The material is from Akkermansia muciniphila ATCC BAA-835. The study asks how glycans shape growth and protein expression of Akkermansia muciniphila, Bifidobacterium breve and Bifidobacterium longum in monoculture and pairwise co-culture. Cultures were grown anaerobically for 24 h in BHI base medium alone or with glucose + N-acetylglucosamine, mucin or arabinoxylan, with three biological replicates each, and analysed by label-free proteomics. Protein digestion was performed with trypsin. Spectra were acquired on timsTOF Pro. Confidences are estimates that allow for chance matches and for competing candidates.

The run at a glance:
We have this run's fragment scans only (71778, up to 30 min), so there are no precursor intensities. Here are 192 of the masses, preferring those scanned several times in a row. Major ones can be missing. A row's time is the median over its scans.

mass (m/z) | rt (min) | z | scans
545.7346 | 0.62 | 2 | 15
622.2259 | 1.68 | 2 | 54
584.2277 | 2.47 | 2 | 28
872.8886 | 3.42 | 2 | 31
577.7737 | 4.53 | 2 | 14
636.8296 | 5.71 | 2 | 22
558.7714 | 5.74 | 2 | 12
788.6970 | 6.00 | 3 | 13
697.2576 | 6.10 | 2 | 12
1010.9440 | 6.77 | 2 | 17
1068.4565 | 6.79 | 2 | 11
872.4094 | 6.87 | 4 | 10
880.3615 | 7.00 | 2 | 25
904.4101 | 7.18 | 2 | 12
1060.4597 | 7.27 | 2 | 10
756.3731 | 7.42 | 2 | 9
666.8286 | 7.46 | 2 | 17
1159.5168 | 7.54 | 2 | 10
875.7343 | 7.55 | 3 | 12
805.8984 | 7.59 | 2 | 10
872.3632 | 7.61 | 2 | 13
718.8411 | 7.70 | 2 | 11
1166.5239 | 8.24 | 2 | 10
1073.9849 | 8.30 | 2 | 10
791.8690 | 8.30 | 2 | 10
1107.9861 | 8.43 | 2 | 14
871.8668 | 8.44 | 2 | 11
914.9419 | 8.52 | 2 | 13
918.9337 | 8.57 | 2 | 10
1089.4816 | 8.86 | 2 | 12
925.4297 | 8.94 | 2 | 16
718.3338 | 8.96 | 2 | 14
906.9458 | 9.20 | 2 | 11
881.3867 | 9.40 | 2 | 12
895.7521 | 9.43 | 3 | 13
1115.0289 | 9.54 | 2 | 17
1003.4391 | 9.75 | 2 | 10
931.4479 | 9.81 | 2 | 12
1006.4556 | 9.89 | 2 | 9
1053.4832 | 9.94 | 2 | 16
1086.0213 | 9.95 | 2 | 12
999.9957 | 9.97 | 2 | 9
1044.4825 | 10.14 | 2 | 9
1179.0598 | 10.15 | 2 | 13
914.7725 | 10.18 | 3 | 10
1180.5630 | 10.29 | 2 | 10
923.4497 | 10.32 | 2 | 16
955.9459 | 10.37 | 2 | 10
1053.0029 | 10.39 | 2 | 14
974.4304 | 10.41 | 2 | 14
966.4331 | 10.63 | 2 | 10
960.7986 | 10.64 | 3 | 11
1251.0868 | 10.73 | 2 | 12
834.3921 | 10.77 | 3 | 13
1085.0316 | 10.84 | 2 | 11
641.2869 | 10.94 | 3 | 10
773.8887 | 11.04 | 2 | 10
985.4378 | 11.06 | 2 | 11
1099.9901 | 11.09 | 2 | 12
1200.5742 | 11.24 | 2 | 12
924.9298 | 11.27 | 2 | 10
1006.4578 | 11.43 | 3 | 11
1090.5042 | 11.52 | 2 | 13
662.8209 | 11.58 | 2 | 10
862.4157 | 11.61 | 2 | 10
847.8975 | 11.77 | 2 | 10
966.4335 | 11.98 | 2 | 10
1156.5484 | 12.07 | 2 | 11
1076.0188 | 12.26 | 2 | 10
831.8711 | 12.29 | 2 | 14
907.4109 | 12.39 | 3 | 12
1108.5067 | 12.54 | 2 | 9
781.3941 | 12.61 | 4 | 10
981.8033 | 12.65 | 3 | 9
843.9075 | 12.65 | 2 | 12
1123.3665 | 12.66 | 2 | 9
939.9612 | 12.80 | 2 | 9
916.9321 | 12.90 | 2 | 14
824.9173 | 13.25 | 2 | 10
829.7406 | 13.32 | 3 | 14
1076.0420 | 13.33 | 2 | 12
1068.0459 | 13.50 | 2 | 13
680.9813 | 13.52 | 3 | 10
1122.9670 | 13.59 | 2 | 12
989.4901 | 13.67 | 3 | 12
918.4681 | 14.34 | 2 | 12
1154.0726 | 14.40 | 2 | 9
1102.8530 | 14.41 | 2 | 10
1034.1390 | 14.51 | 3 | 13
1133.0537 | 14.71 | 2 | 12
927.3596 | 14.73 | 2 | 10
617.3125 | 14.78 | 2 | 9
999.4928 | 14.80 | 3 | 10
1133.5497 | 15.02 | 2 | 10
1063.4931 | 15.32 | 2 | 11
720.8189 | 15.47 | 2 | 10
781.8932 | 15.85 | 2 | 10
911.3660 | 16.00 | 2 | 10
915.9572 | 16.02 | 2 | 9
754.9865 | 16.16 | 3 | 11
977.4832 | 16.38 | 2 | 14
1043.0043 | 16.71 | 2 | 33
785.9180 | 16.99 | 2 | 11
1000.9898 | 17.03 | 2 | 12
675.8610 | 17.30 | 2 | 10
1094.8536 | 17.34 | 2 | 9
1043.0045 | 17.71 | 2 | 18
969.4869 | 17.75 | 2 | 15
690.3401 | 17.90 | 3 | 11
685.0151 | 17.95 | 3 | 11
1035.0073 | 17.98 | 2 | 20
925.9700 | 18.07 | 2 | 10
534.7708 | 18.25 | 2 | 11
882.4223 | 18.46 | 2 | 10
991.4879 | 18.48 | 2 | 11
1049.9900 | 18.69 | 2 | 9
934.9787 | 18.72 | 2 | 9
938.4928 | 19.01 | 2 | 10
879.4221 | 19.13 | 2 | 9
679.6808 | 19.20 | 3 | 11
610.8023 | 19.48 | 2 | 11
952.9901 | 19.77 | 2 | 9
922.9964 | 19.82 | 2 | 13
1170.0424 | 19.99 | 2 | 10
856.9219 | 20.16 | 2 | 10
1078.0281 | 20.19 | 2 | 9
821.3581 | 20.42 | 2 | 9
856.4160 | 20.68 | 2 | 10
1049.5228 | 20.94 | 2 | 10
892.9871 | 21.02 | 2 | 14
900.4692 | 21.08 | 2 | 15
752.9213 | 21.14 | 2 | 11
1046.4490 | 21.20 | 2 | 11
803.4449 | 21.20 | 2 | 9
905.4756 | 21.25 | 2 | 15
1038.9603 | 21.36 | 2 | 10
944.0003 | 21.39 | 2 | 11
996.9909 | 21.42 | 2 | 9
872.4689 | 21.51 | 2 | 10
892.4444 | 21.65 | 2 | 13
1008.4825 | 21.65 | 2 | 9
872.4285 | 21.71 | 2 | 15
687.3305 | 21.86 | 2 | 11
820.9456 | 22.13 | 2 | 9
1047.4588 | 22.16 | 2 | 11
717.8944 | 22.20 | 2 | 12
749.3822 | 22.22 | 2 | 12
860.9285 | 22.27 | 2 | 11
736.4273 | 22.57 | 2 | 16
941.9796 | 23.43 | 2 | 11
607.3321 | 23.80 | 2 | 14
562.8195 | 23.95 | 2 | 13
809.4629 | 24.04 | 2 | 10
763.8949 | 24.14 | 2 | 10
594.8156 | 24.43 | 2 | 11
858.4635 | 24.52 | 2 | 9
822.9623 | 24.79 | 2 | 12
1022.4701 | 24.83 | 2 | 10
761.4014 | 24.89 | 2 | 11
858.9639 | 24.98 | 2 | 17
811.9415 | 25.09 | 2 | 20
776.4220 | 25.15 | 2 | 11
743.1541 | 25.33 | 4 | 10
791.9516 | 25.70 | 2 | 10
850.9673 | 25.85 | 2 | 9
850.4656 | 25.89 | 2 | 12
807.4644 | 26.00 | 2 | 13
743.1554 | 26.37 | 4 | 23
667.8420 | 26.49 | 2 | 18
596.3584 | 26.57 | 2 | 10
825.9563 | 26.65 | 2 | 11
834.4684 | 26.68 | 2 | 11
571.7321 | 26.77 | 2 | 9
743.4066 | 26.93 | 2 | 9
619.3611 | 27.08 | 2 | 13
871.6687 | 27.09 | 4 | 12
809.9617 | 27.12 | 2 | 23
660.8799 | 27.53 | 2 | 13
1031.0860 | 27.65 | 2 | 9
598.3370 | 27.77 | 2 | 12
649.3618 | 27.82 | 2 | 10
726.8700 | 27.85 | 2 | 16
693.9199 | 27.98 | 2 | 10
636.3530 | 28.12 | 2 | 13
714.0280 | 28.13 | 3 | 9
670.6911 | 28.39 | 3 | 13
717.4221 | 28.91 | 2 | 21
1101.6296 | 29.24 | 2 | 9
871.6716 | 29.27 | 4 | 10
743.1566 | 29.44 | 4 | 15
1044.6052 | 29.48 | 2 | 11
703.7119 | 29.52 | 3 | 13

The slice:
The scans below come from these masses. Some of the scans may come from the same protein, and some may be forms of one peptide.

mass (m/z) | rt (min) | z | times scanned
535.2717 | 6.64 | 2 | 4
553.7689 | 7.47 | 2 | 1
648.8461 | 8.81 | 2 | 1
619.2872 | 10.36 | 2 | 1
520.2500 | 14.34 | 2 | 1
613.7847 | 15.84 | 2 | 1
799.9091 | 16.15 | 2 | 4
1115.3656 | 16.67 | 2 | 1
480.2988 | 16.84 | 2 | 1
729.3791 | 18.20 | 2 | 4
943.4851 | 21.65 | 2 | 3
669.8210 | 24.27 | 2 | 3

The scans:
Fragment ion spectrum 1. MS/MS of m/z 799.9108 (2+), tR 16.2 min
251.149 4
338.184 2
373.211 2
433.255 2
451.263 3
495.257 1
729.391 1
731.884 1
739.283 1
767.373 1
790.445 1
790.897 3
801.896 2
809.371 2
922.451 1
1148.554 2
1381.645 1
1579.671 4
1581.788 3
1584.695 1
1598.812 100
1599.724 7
Assignment: HLSLPELGEQGQYK
Posterior probability: 0.90
Close rivals: none in contention
Explained peaks:
y4: 495.257
y7: 809.371
y8: 922.451
y10: 1148.554
b2: 251.149
b3: 338.184
b4: 451.263
b7: 790.445
b4-H2O: 433.255
precursor-H2O²⁺: 790.897
precursor: 1598.812

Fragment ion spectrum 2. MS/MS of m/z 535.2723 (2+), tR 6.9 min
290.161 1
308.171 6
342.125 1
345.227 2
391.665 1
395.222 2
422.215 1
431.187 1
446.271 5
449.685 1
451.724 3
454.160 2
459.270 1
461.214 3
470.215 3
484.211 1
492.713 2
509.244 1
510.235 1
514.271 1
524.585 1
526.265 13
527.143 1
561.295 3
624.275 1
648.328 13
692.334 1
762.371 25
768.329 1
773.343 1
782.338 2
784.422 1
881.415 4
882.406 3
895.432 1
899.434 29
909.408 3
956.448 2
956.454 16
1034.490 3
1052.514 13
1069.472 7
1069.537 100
Assignment: LGHNSDTGIR
Posterior probability: 0.99
Close rivals: none in contention
Explained peaks:
y3: 345.227
y4: 446.271
y5: 561.295
y6: 648.328
y7: 762.371
y8: 899.434
y9: 956.454
b3: 308.171
b4: 422.215
b5: 509.244
b6: 624.275
b8: 782.338
b9: 895.432
y8-H2O: 881.415
y8-NH3: 882.406
y9-NH3²⁺: 470.215
b3-H2O: 290.161
precursor-H2O²⁺: 526.265
precursor: 1069.537

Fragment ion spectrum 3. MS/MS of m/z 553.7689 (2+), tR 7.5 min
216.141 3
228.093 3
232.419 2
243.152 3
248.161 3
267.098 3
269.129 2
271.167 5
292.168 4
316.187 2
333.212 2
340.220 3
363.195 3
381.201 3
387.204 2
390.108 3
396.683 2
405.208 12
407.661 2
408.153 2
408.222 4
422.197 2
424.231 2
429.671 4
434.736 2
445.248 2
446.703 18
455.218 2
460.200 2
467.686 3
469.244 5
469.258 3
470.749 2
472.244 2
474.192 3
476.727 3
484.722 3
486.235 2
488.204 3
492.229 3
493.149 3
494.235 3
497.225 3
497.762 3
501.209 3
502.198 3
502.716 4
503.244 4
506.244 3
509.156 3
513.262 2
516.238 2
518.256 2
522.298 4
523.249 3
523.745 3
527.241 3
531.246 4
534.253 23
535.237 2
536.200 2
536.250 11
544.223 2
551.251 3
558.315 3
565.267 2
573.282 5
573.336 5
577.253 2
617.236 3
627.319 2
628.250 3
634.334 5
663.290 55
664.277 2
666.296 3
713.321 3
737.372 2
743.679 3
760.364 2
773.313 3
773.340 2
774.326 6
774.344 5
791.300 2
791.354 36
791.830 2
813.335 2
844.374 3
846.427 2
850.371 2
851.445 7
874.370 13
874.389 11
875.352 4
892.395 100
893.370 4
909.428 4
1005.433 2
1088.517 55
Assignment: TLTQEETER
Posterior probability: 0.99
Close rivals: none in contention
Explained peaks:
y3: 405.208
y4: 534.253
y5: 663.290
y6: 791.354
y7: 892.395
y7²⁺: 446.703
y8²⁺: 503.244
b3: 316.187
b5: 573.282
y3-H2O: 387.204
y4-H2O: 516.238
y6-H2O: 773.340
y6-NH3: 774.326
y7-H2O: 874.389
y8-H2O²⁺: 494.235

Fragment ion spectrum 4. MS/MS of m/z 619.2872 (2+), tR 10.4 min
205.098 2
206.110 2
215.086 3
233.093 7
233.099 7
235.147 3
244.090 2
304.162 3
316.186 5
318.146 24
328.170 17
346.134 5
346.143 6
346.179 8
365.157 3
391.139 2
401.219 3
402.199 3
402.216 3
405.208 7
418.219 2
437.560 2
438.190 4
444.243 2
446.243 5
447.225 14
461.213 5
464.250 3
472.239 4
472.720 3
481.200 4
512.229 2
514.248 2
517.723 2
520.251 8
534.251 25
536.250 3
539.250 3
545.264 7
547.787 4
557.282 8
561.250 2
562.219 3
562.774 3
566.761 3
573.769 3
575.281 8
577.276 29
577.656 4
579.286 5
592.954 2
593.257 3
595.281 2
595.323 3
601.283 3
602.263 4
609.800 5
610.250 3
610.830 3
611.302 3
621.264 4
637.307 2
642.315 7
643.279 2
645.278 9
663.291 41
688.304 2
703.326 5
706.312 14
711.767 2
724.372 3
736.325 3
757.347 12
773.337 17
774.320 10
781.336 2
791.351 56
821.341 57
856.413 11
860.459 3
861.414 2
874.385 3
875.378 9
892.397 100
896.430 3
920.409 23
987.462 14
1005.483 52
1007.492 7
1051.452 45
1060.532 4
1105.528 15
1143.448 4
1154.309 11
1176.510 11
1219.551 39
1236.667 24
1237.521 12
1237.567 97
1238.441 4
Relative to scan 3, this peptide measures about 131.04 Da heavier. Recurring here: that scan's y3, y4, y5, y6 and y7. Shifted by that mass: that scan's b3 to 447.225 (b4 here).
Assignment: MTLTQEETER
Posterior probability: 0.99
Close rivals: none in contention
Explained peaks:
y2: 304.162
y3: 405.208
y4: 534.251
y5: 663.291
y6: 791.351
y7: 892.397
y8: 1005.483
b2: 233.093
b3: 346.179
b4: 447.225
b5: 575.281
y5-H2O: 645.278
y6-H2O: 773.337
y6-NH3: 774.320
y7-H2O: 874.385
y7-NH3: 875.378
y7-NH3²⁺: 438.190
y8-H2O: 987.462
y9-NH3²⁺: 545.264
b2-H2O: 215.086
b3-H2O: 328.170
b5-H2O: 557.282
a2: 205.098
precursor: 1237.567
TLT internal: 316.186
TLTQ internal: 444.243
LTQE internal: 472.239
Probable second peptide in the scan: SVMVDEGPTM(ox)R, charge 2, m/z 619.28; its peaks: b3 318.146, y4 520.251, y5 577.276, y6 706.312, y7 821.341, y8 920.409, y9 1051.452

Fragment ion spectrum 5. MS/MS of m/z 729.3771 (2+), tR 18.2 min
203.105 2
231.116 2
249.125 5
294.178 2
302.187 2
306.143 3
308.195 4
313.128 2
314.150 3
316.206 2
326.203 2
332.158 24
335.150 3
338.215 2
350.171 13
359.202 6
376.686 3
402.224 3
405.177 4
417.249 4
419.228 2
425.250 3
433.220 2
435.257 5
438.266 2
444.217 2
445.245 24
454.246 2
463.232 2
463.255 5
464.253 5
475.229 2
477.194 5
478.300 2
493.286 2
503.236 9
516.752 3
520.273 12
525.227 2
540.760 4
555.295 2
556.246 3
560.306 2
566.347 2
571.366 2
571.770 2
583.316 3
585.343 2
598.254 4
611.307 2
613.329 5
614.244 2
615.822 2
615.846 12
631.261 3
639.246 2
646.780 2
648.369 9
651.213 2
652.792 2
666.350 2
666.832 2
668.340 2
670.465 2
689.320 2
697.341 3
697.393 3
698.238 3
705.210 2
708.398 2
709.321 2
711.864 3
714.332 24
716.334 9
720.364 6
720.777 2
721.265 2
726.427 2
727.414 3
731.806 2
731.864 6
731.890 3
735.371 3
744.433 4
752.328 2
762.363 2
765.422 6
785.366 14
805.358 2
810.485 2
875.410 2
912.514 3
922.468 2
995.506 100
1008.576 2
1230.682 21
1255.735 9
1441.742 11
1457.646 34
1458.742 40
Assignment: FTTIPLAPNPAC(cam)R
Posterior probability: 0.99
Close rivals: none in contention
Explained peaks:
y2: 335.150
y4: 503.236
y6: 714.332
y7: 785.366
y9: 995.506
b2: 249.125
b3: 350.171
b4: 463.255
b5: 560.306
b7: 744.433
b2-H2O: 231.116
b3-H2O: 332.158
b4-H2O: 445.245
b7-H2O: 726.427
a4: 435.257
precursor-H2O²⁺: 720.364
Probable second peptide in the scan: FEAEATLGPLASPR, charge 2, m/z 729.88; its peaks: y3 359.202, b4 477.194, y7 697.393, b7 762.363, y8 810.485

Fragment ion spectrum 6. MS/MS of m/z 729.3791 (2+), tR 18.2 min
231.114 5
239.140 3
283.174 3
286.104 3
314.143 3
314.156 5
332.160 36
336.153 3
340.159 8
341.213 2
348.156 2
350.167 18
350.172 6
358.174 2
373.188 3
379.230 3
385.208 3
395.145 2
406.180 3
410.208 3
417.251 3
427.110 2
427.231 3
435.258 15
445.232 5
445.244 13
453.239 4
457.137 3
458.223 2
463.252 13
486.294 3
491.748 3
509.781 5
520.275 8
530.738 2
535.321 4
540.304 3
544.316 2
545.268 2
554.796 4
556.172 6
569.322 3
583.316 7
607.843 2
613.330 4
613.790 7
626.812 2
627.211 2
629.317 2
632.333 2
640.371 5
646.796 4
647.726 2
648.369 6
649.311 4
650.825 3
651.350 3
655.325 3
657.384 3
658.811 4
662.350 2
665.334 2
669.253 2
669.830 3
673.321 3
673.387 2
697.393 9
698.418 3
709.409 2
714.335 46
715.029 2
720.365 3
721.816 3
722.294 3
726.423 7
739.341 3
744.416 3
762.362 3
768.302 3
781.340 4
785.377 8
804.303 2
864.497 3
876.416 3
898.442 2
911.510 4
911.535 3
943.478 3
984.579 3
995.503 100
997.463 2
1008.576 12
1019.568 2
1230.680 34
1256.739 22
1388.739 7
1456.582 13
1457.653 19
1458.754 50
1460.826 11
Same precursor as scan 5 and at about the same time. The peaks in common include scan 5's b3, b4, b7, y6, y7 and y9.
Assignment: FTTIPLAPNPAC(cam)R
Posterior probability: 0.99
Close rivals: none in contention
Explained peaks:
y3: 406.180
y6: 714.335
y7: 785.377
y8: 898.442
y9: 995.503
y10²⁺: 554.796
b3: 350.172
b4: 463.252
b6: 673.387
b7: 744.416
b2-H2O: 231.114
b3-H2O: 332.160
b4-H2O: 445.244
b7-H2O: 726.423
a4: 435.258
precursor-H2O²⁺: 720.365
PLAP internal: 379.230
Probable second peptide in the scan: FEAEATLGPLASPR, charge 2, m/z 729.88; its peaks: b3 348.156, y6 640.371, y7 697.393, b7 762.362

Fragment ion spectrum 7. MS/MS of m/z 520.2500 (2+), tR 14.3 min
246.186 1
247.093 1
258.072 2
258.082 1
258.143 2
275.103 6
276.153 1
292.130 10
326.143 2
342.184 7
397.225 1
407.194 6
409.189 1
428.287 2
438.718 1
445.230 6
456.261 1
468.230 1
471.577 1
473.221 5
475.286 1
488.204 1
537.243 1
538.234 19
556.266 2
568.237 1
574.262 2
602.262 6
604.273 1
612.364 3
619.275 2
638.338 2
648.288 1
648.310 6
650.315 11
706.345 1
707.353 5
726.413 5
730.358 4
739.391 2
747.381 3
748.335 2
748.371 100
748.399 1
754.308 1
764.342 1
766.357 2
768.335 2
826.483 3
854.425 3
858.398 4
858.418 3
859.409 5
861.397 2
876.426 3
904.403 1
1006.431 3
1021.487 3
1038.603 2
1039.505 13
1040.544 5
Assignment: YQPLMMEK
Posterior probability: 0.99
Close rivals: none in contention
Explained peaks:
y2: 276.153
y3: 407.194
y4: 538.234
y6: 748.371
y7: 876.426
y7²⁺: 438.718
b2: 292.130
b6: 764.342
y2-H2O: 258.143
y6-H2O: 730.358
y7-H2O: 858.418
y7-NH3: 859.409
b2-NH3: 275.103
PLM internal: 342.184
PLMM internal: 473.221
PLMME internal: 602.262

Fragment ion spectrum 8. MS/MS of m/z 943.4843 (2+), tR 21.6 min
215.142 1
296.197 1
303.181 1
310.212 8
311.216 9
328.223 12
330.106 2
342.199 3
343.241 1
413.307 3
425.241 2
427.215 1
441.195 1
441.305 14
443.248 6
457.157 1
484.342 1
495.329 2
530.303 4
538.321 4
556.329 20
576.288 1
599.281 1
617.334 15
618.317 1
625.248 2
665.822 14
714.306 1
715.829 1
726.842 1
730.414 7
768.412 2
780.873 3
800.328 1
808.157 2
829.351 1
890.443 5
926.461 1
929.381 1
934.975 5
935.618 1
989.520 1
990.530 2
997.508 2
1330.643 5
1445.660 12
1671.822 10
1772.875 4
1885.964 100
Assignment: LTLIDPDEVC(cam)LSNLQR
Posterior probability: 0.99
Close rivals: none in contention
Explained peaks:
y2: 303.181
y4: 530.303
y5: 617.334
y6: 730.414
y7: 890.443
y8: 989.520
y11: 1330.643
y11²⁺: 665.822
y12: 1445.660
y14: 1671.822
y15: 1772.875
b2: 215.142
b3: 328.223
b4: 441.305
b5: 556.329
b7: 768.412
b3-H2O: 310.212
b5-H2O: 538.321
precursor-NH3²⁺: 934.975
precursor: 1885.964
LID internal: 342.199
IDPD internal: 441.195
TLID internal: 443.248
DPDE internal: 457.157
PDEVC(cam)L internal: 714.306

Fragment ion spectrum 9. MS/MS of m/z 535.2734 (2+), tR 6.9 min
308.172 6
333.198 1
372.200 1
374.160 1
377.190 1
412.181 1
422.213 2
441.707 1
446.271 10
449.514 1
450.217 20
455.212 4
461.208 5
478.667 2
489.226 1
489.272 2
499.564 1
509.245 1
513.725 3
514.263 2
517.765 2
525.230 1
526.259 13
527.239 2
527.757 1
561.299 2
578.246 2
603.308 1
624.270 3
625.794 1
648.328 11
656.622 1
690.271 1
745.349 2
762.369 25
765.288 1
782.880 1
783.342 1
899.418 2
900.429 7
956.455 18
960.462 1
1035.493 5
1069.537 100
Same precursor as scan 2 and at about the same time. Recurring here: scan 2's b5, b6, y4, y5, y6, y7, y8 and y9.
Assignment: LGHNSDTGIR
Posterior probability: 0.99
Close rivals: none in contention
Explained peaks:
y4: 446.271
y5: 561.299
y6: 648.328
y7: 762.369
y8: 899.418
y8²⁺: 450.217
y9: 956.455
b3: 308.172
b4: 422.213
b5: 509.245
b6: 624.270
y7-NH3: 745.349
y8-NH3²⁺: 441.707
precursor-H2O²⁺: 526.259
precursor: 1069.537

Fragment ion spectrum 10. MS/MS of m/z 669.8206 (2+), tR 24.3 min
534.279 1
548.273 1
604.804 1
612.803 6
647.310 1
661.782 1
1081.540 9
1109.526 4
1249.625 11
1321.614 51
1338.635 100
Assignment: unknown

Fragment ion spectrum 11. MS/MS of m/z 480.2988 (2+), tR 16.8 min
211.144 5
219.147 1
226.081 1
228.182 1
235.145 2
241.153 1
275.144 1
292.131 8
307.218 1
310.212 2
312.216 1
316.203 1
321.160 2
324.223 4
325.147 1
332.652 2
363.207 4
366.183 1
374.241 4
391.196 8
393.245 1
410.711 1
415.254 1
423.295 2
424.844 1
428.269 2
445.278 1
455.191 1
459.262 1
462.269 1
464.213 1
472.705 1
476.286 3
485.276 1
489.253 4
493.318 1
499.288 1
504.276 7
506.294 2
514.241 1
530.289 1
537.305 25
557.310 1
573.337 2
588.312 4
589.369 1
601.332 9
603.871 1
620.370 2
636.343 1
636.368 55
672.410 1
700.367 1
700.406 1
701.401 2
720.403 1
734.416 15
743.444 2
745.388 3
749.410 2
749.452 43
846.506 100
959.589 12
Assignment: IPLVYGAVK
Posterior probability: 0.95
Close rivals: none in contention
Explained peaks:
y4: 374.241
y5: 537.305
y6: 636.368
y7: 749.452
y8: 846.506
b2: 211.144
b3: 324.223
b4: 423.295
precursor: 959.589
YGA internal: 292.131
PLV internal: 310.212
VYGA internal: 391.196
PLVYGA internal: 601.332

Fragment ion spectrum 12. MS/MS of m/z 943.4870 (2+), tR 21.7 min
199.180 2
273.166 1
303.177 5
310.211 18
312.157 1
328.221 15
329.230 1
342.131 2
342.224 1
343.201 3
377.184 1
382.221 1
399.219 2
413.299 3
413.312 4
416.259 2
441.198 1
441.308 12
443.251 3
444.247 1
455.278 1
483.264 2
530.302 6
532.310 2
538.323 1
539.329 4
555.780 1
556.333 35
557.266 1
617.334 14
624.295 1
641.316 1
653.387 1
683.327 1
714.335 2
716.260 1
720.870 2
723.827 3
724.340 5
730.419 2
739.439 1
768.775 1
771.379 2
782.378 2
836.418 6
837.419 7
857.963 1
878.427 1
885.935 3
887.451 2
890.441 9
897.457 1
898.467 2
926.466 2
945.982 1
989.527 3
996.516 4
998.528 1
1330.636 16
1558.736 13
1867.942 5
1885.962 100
Same precursor as scan 8 and at about the same time. The peaks in common include scan 8's b5, y2, y4, y5, y6, y7, y8 and y11.
Assignment: LTLIDPDEVC(cam)LSNLQR
Posterior probability: 0.99
Close rivals: none in contention
Explained peaks:
y2: 303.177
y3: 416.259
y4: 530.302
y5: 617.334
y6: 730.419
y7: 890.441
y8: 989.527
y11: 1330.636
y13: 1558.736
y14²⁺: 836.418
b3: 328.221
b4: 441.308
b5: 556.333
b6: 653.387
b8: 897.457
b9: 996.516
y12-H2O²⁺: 714.335
y15-NH3²⁺: 878.427
b3-H2O: 310.211
b5-H2O: 538.323
a4: 413.312
precursor: 1885.962
PDE internal: 342.131
IDPD internal: 441.198
TLID internal: 443.251

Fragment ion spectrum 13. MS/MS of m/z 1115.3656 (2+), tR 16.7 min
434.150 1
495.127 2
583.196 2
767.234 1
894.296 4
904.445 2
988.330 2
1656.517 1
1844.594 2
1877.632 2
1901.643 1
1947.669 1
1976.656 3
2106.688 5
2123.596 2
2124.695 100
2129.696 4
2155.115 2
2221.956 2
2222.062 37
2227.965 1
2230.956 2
Assignment: unknown

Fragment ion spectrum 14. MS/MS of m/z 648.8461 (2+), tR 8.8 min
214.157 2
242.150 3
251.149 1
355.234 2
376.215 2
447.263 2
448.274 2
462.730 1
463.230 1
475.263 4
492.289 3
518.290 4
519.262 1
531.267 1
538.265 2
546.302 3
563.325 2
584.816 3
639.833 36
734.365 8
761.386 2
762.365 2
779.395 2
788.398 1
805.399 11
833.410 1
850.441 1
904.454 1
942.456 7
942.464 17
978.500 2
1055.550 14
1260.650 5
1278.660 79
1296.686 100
Assignment: QILHATDAAGTAK
Posterior probability: 0.99
Close rivals: none in contention
Explained peaks:
y4: 376.215
y5: 447.263
y6: 518.290
y8: 734.365
y9: 805.399
y10: 942.464
y11: 1055.550
y12²⁺: 584.816
b2: 242.150
b3: 355.234
b4: 492.289
b5: 563.325
b7: 779.395
b8: 850.441
b10: 978.500
y10-H2O²⁺: 462.730
y10-NH3²⁺: 463.230
y11-H2O²⁺: 519.262
b4-NH3: 475.263
b5-NH3: 546.302
b7-H2O: 761.386
b7-NH3: 762.365
b8-NH3: 833.410
b9-NH3: 904.454
b11-H2O²⁺: 531.267
a2: 214.157
precursor-H2O²⁺: 639.833
precursor: 1296.686
LH internal: 251.149

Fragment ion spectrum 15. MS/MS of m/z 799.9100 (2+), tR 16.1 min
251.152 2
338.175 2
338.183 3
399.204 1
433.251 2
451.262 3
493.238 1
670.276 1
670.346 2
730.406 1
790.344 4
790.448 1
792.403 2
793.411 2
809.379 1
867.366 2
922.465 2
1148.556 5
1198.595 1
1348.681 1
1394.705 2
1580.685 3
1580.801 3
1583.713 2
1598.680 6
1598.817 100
The same precursor as scan 1 and at about the same time. The peaks in common include that scan's b2, b3, b4, b7, y7, y8 and y10.
Assignment: HLSLPELGEQGQYK
Posterior probability: 0.90
Close rivals: none in contention
Explained peaks:
y7: 809.379
y8: 922.465
y10: 1148.556
y12: 1348.681
b2: 251.152
b3: 338.183
b4: 451.262
b7: 790.448
b4-H2O: 433.251
precursor: 1598.817

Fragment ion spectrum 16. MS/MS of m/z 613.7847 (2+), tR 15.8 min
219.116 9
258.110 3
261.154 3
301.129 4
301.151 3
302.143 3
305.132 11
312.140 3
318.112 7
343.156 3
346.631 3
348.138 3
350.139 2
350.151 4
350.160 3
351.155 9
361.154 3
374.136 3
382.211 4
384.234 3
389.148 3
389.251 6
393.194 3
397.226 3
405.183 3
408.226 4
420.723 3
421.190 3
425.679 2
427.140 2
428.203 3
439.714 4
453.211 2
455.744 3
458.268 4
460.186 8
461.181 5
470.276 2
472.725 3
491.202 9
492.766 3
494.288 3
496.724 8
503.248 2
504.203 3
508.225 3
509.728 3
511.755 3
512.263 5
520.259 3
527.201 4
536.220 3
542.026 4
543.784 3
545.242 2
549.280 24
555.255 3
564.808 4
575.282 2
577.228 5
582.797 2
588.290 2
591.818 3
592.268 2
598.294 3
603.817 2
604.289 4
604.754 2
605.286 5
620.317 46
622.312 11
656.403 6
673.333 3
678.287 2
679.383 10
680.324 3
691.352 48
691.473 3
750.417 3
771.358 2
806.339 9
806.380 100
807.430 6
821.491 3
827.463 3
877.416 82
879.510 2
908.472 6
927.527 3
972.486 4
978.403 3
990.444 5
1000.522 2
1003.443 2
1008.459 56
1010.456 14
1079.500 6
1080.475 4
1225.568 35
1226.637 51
Assignment: FAMADAAC(cam)TLR
Posterior probability: 0.99
Close rivals: none in contention
Explained peaks:
y3: 389.251
y4: 549.280
y5: 620.317
y6: 691.352
y7: 806.380
y8: 877.416
y9: 1008.459
y10: 1079.500
b2: 219.116
b3: 350.151
b4: 421.190
b5: 536.220
b7: 678.287
y9-H2O: 990.444
a4: 393.194
a5: 508.225
ADA internal: 258.110
AMAD internal: 389.148
Probable second peptide in the scan: DAMTGAGFTIGGK, charge 2, m/z 613.30; its peaks: y3 261.154, b3 318.112, y8 750.417, y9 807.430

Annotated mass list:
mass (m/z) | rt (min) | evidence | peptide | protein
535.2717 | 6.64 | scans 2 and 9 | LGHNSDTGIR | AI-2E family transporter (B2UQ21)
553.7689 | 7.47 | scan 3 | TLTQEETER | UBA/THIF-type NAD/FAD binding protein (B2UNZ0)
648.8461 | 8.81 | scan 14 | QILHATDAAGTAK | UBA/THIF-type NAD/FAD binding protein (B2UNZ0)
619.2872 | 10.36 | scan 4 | MTLTQEETER | UBA/THIF-type NAD/FAD binding protein (B2UNZ0)
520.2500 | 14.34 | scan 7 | YQPLMMEK | AI-2E family transporter (B2UQ21)
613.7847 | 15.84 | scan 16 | FAMADAAC(cam)TLR | UBA/THIF-type NAD/FAD binding protein (B2UNZ0)
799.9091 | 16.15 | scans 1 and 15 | HLSLPELGEQGQYK | UBA/THIF-type NAD/FAD binding protein (B2UNZ0)
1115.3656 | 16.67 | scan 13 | not assigned | -
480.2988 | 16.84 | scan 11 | IPLVYGAVK | UBA/THIF-type NAD/FAD binding protein (B2UNZ0)
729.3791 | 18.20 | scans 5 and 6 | FTTIPLAPNPAC(cam)R | UBA/THIF-type NAD/FAD binding protein (B2UNZ0)
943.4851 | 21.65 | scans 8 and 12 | LTLIDPDEVC(cam)LSNLQR | UBA/THIF-type NAD/FAD binding protein (B2UNZ0)
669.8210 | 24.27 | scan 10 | not assigned | -

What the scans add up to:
- Scans 1, 3, 4, 5, 6, 8, 11, 12, 14, 15 and 16: 8 peptides of UBA/THIF-type NAD/FAD binding protein (Amuc_0522, B2UNZ0). These scans cover residues 1-10, 14-27, 57-85, 135-154 and 234-246 of its 259 residues.
- Scans 2, 7 and 9: 2 peptides of AI-2E family transporter (Amuc_0719, B2UQ21). These scans cover residues 100-107 and 182-191 of its 370 residues.